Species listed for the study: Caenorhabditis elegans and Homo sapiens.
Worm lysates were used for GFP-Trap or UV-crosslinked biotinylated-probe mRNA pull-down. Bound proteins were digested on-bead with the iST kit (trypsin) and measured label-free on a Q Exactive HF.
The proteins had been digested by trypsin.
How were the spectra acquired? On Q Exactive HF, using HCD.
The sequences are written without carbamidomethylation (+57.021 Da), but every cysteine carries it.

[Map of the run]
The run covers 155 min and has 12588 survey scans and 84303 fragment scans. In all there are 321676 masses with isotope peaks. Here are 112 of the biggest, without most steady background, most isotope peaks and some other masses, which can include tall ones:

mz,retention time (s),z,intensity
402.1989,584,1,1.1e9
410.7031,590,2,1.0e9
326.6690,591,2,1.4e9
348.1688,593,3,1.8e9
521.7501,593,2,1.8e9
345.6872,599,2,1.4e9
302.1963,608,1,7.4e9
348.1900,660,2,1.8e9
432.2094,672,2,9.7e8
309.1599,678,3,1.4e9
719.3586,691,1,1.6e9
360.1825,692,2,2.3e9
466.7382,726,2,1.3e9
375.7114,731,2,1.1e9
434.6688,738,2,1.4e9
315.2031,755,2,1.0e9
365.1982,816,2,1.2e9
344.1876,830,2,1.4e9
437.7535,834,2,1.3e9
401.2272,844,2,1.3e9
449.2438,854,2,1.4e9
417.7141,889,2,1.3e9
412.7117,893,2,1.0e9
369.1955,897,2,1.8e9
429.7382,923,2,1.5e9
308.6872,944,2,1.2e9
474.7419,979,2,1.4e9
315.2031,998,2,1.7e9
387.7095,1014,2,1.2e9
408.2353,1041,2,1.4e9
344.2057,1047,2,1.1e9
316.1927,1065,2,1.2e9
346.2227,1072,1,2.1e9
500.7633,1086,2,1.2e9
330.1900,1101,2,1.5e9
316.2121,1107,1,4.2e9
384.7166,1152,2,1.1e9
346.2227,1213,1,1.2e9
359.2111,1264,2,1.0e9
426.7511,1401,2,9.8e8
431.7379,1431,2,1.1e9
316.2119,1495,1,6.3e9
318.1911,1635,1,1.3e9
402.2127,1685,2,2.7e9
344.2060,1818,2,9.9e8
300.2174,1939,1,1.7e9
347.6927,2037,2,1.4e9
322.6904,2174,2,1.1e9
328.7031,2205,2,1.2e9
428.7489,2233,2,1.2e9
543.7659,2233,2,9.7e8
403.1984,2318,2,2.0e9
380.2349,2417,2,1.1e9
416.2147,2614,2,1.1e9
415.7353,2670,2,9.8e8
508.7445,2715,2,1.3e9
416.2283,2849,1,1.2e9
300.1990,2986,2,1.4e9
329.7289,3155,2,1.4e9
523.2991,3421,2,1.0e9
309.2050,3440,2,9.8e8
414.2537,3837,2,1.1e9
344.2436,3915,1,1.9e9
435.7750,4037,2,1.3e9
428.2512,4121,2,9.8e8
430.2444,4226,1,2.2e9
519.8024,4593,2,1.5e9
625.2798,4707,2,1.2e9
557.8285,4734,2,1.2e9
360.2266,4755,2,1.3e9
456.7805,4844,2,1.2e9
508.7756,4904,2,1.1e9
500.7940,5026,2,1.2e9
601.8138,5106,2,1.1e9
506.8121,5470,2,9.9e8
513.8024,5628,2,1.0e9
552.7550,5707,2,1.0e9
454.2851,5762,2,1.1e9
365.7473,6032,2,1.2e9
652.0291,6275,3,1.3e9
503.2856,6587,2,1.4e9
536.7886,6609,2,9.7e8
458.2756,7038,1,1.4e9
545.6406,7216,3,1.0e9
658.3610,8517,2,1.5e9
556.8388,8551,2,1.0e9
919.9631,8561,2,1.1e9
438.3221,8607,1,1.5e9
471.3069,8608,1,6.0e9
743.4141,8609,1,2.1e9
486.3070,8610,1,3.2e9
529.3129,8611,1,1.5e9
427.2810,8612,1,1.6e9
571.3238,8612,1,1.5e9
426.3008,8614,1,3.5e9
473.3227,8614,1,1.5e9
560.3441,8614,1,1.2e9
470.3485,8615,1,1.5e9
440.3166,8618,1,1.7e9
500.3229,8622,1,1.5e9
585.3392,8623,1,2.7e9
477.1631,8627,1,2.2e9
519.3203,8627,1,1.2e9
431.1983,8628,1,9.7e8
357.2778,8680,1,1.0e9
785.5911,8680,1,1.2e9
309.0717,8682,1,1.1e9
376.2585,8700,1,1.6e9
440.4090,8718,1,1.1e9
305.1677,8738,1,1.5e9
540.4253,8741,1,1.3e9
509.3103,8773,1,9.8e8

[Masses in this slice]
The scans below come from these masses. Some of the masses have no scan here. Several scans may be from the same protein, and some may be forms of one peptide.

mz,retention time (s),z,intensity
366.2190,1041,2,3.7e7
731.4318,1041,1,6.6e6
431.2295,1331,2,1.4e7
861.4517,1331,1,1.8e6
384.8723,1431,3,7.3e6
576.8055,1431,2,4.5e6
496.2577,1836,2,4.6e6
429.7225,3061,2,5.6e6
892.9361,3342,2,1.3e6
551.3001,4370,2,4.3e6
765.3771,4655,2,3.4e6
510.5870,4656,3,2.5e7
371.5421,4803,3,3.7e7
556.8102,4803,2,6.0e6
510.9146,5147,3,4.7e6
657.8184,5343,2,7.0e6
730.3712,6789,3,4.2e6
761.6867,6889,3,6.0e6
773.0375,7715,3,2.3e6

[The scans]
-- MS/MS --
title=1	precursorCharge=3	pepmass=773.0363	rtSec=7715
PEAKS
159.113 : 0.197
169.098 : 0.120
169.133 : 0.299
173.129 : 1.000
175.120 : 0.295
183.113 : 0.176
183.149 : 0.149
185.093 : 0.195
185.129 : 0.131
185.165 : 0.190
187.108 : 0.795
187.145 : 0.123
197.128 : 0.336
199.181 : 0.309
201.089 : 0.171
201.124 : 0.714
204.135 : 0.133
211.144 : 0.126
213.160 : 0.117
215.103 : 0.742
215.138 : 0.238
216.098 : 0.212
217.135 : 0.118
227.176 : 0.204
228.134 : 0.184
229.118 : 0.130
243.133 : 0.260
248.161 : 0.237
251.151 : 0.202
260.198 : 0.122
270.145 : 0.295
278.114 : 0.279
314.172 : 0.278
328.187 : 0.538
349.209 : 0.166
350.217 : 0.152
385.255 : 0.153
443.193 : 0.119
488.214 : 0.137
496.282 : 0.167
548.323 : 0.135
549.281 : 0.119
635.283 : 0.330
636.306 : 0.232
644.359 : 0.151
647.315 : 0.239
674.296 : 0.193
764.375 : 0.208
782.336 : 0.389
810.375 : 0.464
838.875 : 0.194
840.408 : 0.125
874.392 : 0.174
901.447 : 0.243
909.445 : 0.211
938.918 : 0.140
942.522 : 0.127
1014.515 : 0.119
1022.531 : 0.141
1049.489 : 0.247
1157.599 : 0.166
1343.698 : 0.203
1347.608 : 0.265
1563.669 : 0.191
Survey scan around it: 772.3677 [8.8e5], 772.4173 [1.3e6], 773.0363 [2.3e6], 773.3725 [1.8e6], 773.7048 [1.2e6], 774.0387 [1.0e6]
Shortlist: not identified

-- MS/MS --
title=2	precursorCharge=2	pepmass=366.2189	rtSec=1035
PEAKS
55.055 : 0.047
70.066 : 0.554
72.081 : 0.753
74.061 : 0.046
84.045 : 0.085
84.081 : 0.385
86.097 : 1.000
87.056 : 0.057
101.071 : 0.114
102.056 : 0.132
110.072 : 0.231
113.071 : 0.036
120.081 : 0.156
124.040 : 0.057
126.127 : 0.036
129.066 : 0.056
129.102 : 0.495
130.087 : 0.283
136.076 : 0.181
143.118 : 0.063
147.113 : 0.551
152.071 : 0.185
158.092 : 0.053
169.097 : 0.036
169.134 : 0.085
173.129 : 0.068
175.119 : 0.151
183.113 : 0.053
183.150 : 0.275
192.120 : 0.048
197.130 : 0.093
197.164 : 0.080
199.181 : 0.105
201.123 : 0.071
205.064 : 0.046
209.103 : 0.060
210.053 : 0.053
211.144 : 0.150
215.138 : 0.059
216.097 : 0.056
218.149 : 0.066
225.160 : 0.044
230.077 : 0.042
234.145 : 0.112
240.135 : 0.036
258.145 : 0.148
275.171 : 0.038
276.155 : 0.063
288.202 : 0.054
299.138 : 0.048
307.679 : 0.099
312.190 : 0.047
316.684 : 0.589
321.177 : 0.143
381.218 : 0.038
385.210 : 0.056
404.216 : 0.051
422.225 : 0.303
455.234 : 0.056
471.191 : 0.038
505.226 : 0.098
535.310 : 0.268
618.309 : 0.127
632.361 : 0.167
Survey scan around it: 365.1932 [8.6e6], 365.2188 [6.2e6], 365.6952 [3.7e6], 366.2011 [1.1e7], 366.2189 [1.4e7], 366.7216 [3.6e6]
Shortlist:
* VPLTSSK [99%]
Fragment ions:
147.113,y1
234.145,y2
321.177,y3
422.225,y4
535.310,y5
632.361,y6
316.684,y6²⁺
197.130,b2
129.102,y1-H2O
130.087,y1-NH3
404.216,y4-H2O
307.679,y6-H2O²⁺
169.134,a2
183.150,PL-CO internal
211.144,PL internal
215.138,LT internal
312.190,PLT internal
70.066,immonium P
72.081,immonium V
74.061,immonium T
84.081,immonium K-NH3
86.097,immonium L/I

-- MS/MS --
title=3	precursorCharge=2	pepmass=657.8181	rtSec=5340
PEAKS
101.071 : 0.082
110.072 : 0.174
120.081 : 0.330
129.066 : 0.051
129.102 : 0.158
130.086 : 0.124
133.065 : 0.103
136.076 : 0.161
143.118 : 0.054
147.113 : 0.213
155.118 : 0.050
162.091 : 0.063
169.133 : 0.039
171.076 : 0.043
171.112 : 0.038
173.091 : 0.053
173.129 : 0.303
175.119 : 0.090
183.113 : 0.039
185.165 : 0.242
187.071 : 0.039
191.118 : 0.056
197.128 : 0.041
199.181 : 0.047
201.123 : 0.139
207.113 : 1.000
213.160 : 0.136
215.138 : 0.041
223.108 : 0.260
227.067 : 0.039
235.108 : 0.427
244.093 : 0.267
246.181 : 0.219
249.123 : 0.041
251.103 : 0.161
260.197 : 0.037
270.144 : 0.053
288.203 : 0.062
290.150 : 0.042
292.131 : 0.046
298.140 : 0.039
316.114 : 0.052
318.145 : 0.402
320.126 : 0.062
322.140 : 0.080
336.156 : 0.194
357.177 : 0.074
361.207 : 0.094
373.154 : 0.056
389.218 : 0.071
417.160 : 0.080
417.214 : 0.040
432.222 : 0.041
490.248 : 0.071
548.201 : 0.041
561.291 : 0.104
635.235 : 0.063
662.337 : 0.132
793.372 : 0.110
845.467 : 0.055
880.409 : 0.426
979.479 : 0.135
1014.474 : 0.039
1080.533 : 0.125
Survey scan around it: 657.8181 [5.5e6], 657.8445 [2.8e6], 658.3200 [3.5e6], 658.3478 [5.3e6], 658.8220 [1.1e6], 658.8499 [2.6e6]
Shortlist:
* SFTVSMTAEDVK [99%]
Fragment ions:
147.113,y1
246.181,y2
361.207,y3
490.248,y4
561.291,y5
662.337,y6
793.372,y7
880.409,y8
979.479,y9
1080.533,y10
235.108,b2
336.156,b3
129.102,y1-H2O
130.086,y1-NH3
318.145,b3-H2O
417.214,b4-H2O
207.113,a2
173.091,TA internal
173.129,TV-CO internal
183.113,TV-H2O internal
201.123,TV internal
249.123,FT internal
316.114,AED internal
320.126,SMT internal
417.160,TAED internal
120.081,immonium F

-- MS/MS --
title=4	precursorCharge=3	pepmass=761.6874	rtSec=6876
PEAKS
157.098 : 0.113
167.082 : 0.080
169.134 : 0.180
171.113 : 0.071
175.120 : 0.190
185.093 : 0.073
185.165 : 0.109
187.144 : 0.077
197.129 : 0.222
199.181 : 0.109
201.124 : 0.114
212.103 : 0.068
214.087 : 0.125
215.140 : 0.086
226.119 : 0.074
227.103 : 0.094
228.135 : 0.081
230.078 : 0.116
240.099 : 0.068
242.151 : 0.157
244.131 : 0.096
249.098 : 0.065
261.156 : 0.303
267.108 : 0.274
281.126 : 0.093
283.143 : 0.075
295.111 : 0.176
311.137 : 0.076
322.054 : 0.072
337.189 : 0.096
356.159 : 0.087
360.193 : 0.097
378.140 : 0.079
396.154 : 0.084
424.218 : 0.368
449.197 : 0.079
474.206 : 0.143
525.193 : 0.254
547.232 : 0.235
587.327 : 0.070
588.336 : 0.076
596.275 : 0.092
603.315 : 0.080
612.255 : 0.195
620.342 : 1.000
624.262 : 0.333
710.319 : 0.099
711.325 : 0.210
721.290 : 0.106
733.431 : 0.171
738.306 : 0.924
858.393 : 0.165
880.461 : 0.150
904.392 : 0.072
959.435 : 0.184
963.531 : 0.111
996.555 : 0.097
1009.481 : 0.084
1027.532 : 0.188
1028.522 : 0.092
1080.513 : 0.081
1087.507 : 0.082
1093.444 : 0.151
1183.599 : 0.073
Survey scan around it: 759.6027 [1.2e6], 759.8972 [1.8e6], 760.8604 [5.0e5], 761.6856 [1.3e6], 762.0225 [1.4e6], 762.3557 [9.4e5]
Shortlist:
* HEEEVNPSNGYFM[Oxidation]IPVYNK [99%]
Fragment ions:
261.156,y2
424.218,y3
620.342,y5
733.431,y6
880.461,y7
1027.532,y8
267.108,b2
396.154,b3
525.193,b4
624.262,b5
738.306,b6
1093.444,b10
547.232,b10²⁺
244.131,y2-NH3
603.315,y5-NH3
963.531,y8-CH4SO
249.098,b2-H2O
378.140,b3-H2O
721.290,b6-NH3
904.392,b8-H2O
157.098,PS-CO internal
167.082,PS-H2O internal
169.134,PV-CO internal
185.093,PS internal
197.129,PV internal
212.103,NP internal
283.143,YF-CO internal
295.111,FM[Oxidation] internal
311.137,YF internal
356.159,PSNG internal
360.193,PVY internal

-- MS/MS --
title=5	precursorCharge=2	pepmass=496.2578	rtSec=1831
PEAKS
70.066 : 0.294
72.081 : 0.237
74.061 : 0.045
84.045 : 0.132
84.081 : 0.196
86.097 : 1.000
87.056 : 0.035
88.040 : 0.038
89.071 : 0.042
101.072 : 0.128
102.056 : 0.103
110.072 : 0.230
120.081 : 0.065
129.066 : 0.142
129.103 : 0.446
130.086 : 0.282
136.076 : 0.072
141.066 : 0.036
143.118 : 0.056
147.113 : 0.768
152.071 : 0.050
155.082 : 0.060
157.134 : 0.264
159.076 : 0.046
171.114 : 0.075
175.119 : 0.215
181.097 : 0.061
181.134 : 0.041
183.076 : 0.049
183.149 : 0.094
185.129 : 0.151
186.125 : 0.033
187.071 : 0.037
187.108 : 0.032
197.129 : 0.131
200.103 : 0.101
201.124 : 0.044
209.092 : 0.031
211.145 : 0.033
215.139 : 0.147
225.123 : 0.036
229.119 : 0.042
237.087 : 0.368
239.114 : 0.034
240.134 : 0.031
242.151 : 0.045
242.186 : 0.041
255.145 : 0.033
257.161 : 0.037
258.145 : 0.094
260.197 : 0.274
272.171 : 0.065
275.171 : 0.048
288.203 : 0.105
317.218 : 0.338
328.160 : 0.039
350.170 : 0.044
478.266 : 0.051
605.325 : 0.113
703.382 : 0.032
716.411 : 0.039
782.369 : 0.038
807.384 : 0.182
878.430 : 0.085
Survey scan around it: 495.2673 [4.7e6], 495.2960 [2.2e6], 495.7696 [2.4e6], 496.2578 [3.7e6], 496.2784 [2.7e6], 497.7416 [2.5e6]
Shortlist:
* LASDSTLER [98%]
Fragment ions:
175.119,y1
605.325,y5
807.384,y7
878.430,y8
185.129,b2
157.134,a2
74.061,immonium T
84.045,immonium E-H2O
86.097,immonium L/I
88.040,immonium D
102.056,immonium E

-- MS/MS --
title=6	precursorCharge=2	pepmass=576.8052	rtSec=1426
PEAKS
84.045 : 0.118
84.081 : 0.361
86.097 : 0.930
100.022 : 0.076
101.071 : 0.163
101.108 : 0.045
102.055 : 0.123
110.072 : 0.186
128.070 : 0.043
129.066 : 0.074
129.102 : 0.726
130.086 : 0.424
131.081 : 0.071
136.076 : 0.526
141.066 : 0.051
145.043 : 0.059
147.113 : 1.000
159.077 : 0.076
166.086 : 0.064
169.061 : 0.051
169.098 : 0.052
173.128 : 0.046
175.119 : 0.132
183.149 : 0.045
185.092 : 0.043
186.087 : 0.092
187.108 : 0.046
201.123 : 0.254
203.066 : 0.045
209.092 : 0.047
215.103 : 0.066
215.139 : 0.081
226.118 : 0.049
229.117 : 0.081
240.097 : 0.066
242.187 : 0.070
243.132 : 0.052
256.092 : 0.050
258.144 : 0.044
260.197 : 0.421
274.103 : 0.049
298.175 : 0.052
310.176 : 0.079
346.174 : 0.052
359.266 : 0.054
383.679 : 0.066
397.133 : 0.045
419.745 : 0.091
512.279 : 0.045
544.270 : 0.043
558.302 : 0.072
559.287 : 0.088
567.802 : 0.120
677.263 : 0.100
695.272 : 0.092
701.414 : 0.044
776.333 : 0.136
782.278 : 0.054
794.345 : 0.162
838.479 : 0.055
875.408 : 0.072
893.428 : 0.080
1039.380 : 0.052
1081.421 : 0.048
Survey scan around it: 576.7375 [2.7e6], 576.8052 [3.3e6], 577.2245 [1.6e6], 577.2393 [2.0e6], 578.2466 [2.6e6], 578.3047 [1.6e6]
Shortlist:
* EGQHENVVLK [99%]
Fragment ions:
147.113,y1
260.197,y2
359.266,y3
701.414,y6
838.479,y7
419.745,y7²⁺
512.279,y9²⁺
695.272,b6
794.345,b7
893.428,b8
129.102,y1-H2O
130.086,y1-NH3
242.187,y2-H2O
169.061,b2-H2O
677.263,b6-H2O
776.333,b7-H2O
875.408,b8-H2O
102.055,a1
159.077,a2
567.802,parent-H2O²⁺
186.087,GQ internal
84.045,immonium E-H2O
84.081,immonium K-NH3
86.097,immonium L/I
101.071,immonium Q
101.108,immonium K
110.072,immonium H

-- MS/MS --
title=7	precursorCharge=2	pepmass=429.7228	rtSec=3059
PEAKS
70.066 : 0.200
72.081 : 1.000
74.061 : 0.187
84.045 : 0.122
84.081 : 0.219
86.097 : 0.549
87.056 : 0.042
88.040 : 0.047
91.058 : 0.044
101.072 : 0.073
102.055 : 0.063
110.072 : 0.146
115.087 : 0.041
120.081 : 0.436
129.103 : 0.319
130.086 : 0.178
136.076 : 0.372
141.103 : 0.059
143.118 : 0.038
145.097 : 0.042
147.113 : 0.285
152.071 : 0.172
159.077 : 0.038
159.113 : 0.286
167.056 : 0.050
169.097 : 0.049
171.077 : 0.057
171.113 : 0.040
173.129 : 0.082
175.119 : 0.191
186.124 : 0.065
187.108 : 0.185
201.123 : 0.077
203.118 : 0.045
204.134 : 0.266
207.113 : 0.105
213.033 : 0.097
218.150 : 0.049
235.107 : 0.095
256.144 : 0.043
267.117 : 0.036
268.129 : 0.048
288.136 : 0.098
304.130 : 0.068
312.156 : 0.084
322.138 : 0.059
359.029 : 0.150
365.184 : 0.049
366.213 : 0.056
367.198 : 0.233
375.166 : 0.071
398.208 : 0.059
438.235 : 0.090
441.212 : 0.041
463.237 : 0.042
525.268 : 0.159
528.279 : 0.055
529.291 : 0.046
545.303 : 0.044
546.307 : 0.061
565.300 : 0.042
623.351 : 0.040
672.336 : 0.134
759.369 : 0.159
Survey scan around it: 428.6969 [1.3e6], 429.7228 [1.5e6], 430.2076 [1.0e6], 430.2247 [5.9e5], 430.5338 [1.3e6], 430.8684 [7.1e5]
Shortlist:
* VSFSAYGK [99%]
Fragment ions:
147.113,y1
204.134,y2
367.198,y3
438.235,y4
525.268,y5
672.336,y6
759.369,y7
187.108,b2
129.103,y1-H2O
130.086,y1-NH3
186.124,y2-H2O
169.097,b2-H2O
159.113,a2
159.077,SA internal
207.113,SF-CO internal
235.107,SF internal
304.130,SFS-H2O internal
322.138,SFS internal
72.081,immonium V
84.081,immonium K-NH3
120.081,immonium F
136.076,immonium Y

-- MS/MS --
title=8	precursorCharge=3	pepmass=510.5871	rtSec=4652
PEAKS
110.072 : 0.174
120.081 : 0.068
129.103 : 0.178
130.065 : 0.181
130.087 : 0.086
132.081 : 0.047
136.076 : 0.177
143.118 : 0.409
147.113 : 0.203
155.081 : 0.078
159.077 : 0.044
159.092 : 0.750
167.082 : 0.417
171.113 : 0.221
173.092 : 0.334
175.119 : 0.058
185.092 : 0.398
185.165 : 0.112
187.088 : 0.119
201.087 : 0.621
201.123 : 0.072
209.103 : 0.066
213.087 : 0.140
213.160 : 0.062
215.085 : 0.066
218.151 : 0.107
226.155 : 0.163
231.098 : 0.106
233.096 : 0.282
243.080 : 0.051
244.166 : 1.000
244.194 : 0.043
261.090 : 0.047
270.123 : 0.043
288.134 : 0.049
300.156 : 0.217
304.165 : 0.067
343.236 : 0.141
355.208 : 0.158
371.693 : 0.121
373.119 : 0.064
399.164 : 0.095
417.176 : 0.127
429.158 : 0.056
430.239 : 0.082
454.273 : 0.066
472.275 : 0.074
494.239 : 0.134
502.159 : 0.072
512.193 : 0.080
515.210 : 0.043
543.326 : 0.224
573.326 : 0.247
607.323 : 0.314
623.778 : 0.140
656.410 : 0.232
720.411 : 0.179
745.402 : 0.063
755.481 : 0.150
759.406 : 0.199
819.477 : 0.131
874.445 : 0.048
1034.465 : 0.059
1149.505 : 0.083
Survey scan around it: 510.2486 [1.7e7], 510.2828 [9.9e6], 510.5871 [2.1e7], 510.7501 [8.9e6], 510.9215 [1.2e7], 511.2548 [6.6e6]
Shortlist:
* GLLPDCEYQVHAK [99%]
Fragment ions:
147.113,y1
218.151,y2
355.208,y3
454.273,y4
745.402,y6
874.445,y7
1034.465,y8
1149.505,y9
623.778,y10²⁺
171.113,b2
129.103,y1-H2O
130.087,y1-NH3
201.123,y2-NH3
143.118,a2
110.072,immonium H
136.076,immonium Y
Probable second peptide in the scan: AEVIIM[Oxidation]ATR, charge 2, m/z 510.28; its peaks: y1 175.119, b2 201.087, b3 300.156, y4 494.239, y5 607.323, y6 720.411, y7 819.477

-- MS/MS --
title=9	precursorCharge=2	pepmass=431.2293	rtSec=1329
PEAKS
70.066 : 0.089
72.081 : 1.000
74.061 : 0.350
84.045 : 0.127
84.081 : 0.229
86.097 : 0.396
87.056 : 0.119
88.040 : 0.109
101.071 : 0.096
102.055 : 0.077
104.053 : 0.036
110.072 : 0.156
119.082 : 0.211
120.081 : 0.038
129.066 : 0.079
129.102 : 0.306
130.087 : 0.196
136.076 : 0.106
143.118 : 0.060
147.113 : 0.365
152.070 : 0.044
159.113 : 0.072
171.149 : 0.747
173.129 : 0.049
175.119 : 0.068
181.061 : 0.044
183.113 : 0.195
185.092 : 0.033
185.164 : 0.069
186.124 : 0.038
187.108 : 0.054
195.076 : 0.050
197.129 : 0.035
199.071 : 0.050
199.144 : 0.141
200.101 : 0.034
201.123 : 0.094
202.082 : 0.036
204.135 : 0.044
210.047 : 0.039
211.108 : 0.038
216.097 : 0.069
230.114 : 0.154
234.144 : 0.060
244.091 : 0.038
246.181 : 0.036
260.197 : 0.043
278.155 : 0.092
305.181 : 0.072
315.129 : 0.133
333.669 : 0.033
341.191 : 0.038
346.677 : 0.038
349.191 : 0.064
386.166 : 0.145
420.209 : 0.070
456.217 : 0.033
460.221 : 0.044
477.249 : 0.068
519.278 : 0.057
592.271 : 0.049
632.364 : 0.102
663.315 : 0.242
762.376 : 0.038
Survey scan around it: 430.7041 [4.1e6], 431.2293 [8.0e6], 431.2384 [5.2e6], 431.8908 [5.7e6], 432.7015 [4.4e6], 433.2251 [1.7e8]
Shortlist:
* VVADQAMK [99%]
Fragment ions:
147.113,y1
278.155,y2
349.191,y3
477.249,y4
592.271,y5
663.315,y6
762.376,y7
199.144,b2
129.102,y1-H2O
130.087,y1-NH3
460.221,y4-NH3
171.149,a2
315.129,ADQ internal
386.166,ADQA internal
72.081,immonium V
84.045,immonium Q-NH3
84.081,immonium K-NH3
88.040,immonium D
101.071,immonium Q
104.053,immonium M
Probable second peptide in the scan: TQIVDASK, charge 2, m/z 431.24; its peaks: b2 230.114, y2 234.144, y3 305.181, y4 420.209, y5 519.278, y6 632.364

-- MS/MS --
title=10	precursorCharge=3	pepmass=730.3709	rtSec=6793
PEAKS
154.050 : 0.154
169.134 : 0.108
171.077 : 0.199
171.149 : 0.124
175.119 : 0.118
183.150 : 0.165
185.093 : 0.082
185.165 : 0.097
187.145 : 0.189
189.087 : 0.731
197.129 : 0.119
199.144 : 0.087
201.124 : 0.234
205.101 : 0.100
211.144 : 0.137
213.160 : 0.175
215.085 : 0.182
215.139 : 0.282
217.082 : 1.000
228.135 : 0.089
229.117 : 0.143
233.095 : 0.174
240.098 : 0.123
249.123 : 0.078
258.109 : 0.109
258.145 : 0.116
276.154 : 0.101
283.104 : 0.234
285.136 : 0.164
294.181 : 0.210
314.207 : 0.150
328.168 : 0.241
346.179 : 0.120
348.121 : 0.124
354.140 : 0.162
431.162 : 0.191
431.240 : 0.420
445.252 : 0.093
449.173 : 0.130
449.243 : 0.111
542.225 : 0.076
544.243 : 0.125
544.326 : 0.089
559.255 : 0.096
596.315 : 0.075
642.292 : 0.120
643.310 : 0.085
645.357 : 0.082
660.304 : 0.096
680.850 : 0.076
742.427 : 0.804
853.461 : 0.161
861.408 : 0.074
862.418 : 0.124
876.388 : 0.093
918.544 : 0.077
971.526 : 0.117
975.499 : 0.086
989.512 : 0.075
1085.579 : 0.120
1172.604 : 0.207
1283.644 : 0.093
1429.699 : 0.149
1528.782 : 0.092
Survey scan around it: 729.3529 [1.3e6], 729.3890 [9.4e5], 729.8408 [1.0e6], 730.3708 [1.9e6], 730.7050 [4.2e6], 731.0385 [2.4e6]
Shortlist:
* SEMTLVVEQSNTQPTIHFK [99%]
Fragment ions:
294.181,y2
431.240,y3
544.326,y4
742.427,y6
971.526,y8
1085.579,y9
1172.604,y10
1429.699,y12
1528.782,y13
217.082,b2
348.121,b3
449.173,b4
853.461,y7-NH3
1283.644,y11-NH3
431.162,b4-H2O
544.243,b5-H2O
643.310,b6-H2O
189.087,a2
171.149,VV-CO internal
185.165,LV-CO internal
187.145,TL-CO internal
197.129,TL-H2O internal
199.144,VV internal
201.124,VE-CO internal
205.101,MT-CO internal
213.160,LV internal
215.085,MT-H2O internal
215.139,TL internal
229.117,VE internal
233.095,MT internal
240.098,EQ-H2O internal
258.109,EQ internal
285.136,HF internal
314.207,TLV internal
328.168,MTL-H2O internal
346.179,MTL internal
445.252,MTLV internal
596.315,PTIHF internal

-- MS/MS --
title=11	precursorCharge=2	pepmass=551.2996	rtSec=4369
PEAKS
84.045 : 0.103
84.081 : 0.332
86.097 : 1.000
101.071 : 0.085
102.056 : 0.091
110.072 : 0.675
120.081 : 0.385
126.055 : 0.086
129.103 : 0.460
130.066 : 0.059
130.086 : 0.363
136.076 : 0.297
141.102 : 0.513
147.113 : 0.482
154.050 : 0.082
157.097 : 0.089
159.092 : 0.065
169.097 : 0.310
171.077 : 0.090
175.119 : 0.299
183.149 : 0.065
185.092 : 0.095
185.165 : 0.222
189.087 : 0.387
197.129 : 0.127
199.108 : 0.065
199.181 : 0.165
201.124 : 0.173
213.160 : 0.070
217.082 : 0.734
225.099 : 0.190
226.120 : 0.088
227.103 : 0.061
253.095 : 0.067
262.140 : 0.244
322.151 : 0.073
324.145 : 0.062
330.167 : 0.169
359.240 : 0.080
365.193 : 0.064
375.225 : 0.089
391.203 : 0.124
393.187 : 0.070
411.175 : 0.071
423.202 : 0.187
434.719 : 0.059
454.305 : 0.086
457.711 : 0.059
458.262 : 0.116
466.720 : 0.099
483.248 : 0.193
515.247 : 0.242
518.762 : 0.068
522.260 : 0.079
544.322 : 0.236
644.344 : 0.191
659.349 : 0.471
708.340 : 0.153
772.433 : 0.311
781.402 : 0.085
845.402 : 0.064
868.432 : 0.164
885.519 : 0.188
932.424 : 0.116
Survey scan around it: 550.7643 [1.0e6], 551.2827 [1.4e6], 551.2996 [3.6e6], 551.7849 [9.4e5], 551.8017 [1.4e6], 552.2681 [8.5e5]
Shortlist:
* SELIDNAAIR [99%]
Fragment ions:
175.119,y1
359.240,y3
544.322,y5
659.349,y6
772.433,y7
885.519,y8
217.082,b2
330.167,b3
189.087,a2
84.045,immonium E-H2O
86.097,immonium L/I
102.056,immonium E

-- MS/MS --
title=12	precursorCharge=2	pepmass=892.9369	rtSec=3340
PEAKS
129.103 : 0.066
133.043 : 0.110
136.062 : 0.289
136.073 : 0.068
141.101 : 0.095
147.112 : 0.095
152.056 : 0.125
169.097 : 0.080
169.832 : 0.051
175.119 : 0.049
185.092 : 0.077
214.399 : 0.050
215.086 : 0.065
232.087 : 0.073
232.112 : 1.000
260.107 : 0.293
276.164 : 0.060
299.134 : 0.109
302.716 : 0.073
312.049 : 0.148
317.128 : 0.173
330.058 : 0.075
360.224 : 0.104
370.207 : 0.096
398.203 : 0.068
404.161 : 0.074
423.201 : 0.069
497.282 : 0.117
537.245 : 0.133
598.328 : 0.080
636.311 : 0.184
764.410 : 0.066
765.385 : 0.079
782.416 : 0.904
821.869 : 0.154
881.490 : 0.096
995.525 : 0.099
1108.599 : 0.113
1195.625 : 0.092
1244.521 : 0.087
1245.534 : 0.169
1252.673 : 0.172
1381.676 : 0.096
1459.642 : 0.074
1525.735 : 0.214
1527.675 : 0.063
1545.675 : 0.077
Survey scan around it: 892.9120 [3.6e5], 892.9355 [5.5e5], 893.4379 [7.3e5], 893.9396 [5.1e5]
Shortlist:
* CVGSEGSLNVPSTHNVK [99%]
Fragment ions:
147.112,y1
360.224,y3
497.282,y4
598.328,y5
782.416,y7
881.490,y8
995.525,y9
1108.599,y10
1195.625,y11
1252.673,y12
1525.735,y15
260.107,b2
317.128,b3
404.161,b4
129.103,y1-H2O
764.410,y7-H2O
765.385,y7-NH3
133.043,a1
232.112,a2
185.092,PS internal
398.203,NVPS internal
423.201,PSTH internal
636.311,PSTHNV internal

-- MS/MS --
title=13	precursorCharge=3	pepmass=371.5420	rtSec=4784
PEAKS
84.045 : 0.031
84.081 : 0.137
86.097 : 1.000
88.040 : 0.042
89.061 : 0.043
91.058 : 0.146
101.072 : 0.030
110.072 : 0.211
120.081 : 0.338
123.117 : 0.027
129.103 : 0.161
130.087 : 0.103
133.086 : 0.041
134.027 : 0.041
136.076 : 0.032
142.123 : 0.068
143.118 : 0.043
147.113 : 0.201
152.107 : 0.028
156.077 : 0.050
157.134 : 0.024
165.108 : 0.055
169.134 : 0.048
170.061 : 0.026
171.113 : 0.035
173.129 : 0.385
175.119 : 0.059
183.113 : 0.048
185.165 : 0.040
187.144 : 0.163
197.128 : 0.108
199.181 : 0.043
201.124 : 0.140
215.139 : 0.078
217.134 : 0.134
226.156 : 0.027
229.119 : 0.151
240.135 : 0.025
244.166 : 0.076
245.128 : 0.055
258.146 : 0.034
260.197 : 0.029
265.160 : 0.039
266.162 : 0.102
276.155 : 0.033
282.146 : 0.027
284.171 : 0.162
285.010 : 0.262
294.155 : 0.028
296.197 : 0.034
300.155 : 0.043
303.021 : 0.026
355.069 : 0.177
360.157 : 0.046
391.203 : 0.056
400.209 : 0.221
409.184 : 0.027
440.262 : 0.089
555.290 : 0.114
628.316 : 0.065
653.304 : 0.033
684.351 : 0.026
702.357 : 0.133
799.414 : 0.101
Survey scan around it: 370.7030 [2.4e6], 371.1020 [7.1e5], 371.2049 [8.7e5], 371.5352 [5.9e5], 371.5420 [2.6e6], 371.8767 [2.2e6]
Shortlist:
* LTVPFDGVHK [99%]
Fragment ions:
147.113,y1
284.171,y2
440.262,y4
555.290,y5
702.357,y6
799.414,y7
400.209,y7²⁺
215.139,b2
129.103,y1-H2O
130.087,y1-NH3
266.162,y2-H2O
684.351,y6-H2O
391.203,y7-H2O²⁺
197.128,b2-H2O
296.197,b3-H2O
187.144,a2
173.129,TV-CO internal
183.113,TV-H2O internal
201.124,TV internal
217.134,PF-CO internal
245.128,PF internal
294.155,GVH internal
360.157,PFD internal
409.184,DGVH internal
653.304,PFDGVH internal
84.081,immonium K-NH3
86.097,immonium L/I
88.040,immonium D
110.072,immonium H
120.081,immonium F

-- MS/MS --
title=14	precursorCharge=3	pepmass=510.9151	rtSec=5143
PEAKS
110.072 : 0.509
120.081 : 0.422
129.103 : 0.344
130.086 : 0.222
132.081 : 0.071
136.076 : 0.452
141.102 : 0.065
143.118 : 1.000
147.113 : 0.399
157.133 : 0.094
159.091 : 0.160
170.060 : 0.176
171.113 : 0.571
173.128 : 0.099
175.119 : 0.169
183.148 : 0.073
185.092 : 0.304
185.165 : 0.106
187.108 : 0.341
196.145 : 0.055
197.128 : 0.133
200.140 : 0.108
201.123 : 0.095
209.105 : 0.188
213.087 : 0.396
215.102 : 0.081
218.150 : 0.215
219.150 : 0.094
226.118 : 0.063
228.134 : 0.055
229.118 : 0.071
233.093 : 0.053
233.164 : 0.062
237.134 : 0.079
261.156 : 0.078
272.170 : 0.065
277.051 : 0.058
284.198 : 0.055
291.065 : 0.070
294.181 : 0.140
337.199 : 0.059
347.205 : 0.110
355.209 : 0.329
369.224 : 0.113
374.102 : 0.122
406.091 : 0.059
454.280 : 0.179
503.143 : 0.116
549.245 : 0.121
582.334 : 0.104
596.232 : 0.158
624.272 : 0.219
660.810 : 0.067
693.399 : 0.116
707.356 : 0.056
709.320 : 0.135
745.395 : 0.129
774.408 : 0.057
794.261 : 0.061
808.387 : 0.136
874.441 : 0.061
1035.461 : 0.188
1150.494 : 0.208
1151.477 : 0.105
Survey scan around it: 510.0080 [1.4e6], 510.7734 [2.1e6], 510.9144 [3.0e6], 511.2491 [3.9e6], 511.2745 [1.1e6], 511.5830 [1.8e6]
Shortlist: no reliable match

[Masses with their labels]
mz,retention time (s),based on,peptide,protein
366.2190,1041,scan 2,VPLTSSK,nra-4 (or a close relative)
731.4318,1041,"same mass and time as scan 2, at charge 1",VPLTSSK,nra-4 (or a close relative)
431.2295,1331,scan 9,VVADQAMK,nra-4
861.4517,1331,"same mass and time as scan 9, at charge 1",VVADQAMK,nra-4
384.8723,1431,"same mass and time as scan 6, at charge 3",EGQHENVVLK,nra-4
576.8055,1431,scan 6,EGQHENVVLK,nra-4
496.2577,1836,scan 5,LASDSTLER,1-phosphatidylinositol 4-kinase (Q9XW63)
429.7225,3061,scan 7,VSFSAYGK,nra-4
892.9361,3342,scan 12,CVGSEGSLNVPSTHNVK,nra-4
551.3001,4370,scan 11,SELIDNAAIR,1-phosphatidylinositol 4-kinase (Q9XW63)
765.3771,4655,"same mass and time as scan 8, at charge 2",GLLPDCEYQVHAK,nra-4
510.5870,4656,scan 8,GLLPDCEYQVHAK,nra-4
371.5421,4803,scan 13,LTVPFDGVHK,nra-4
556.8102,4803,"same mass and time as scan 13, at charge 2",LTVPFDGVHK,nra-4
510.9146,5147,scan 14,unlabelled,-
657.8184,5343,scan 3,SFTVSMTAEDVK,nra-4
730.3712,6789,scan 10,SEMTLVVEQSNTQPTIHFK,nra-4
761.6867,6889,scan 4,HEEEVNPSNGYFM[Oxidation]IPVYNK,nra-4
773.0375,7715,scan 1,unlabelled,-

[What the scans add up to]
- Scans 2, 3, 4, 6, 7, 8, 9, 10, 12 and 13: 10 peptides of Nicotinic receptor-associated protein 4 (nra-4, H2KYE0). These scans cover residues 53-71, 230-246, 527-545, 610-619, 864-873, 877-884, 924-936, 951-962, 1048-1055 and 1059-1065 of its 1123 residues. 1 of the peptides could also come from a close relative.
- Scans 5 and 11: 2 peptides of 1-phosphatidylinositol 4-kinase (CELE_Y75B8A.24, Q9XW63). These scans cover residues 489-497 and 806-815 of its 2106 residues.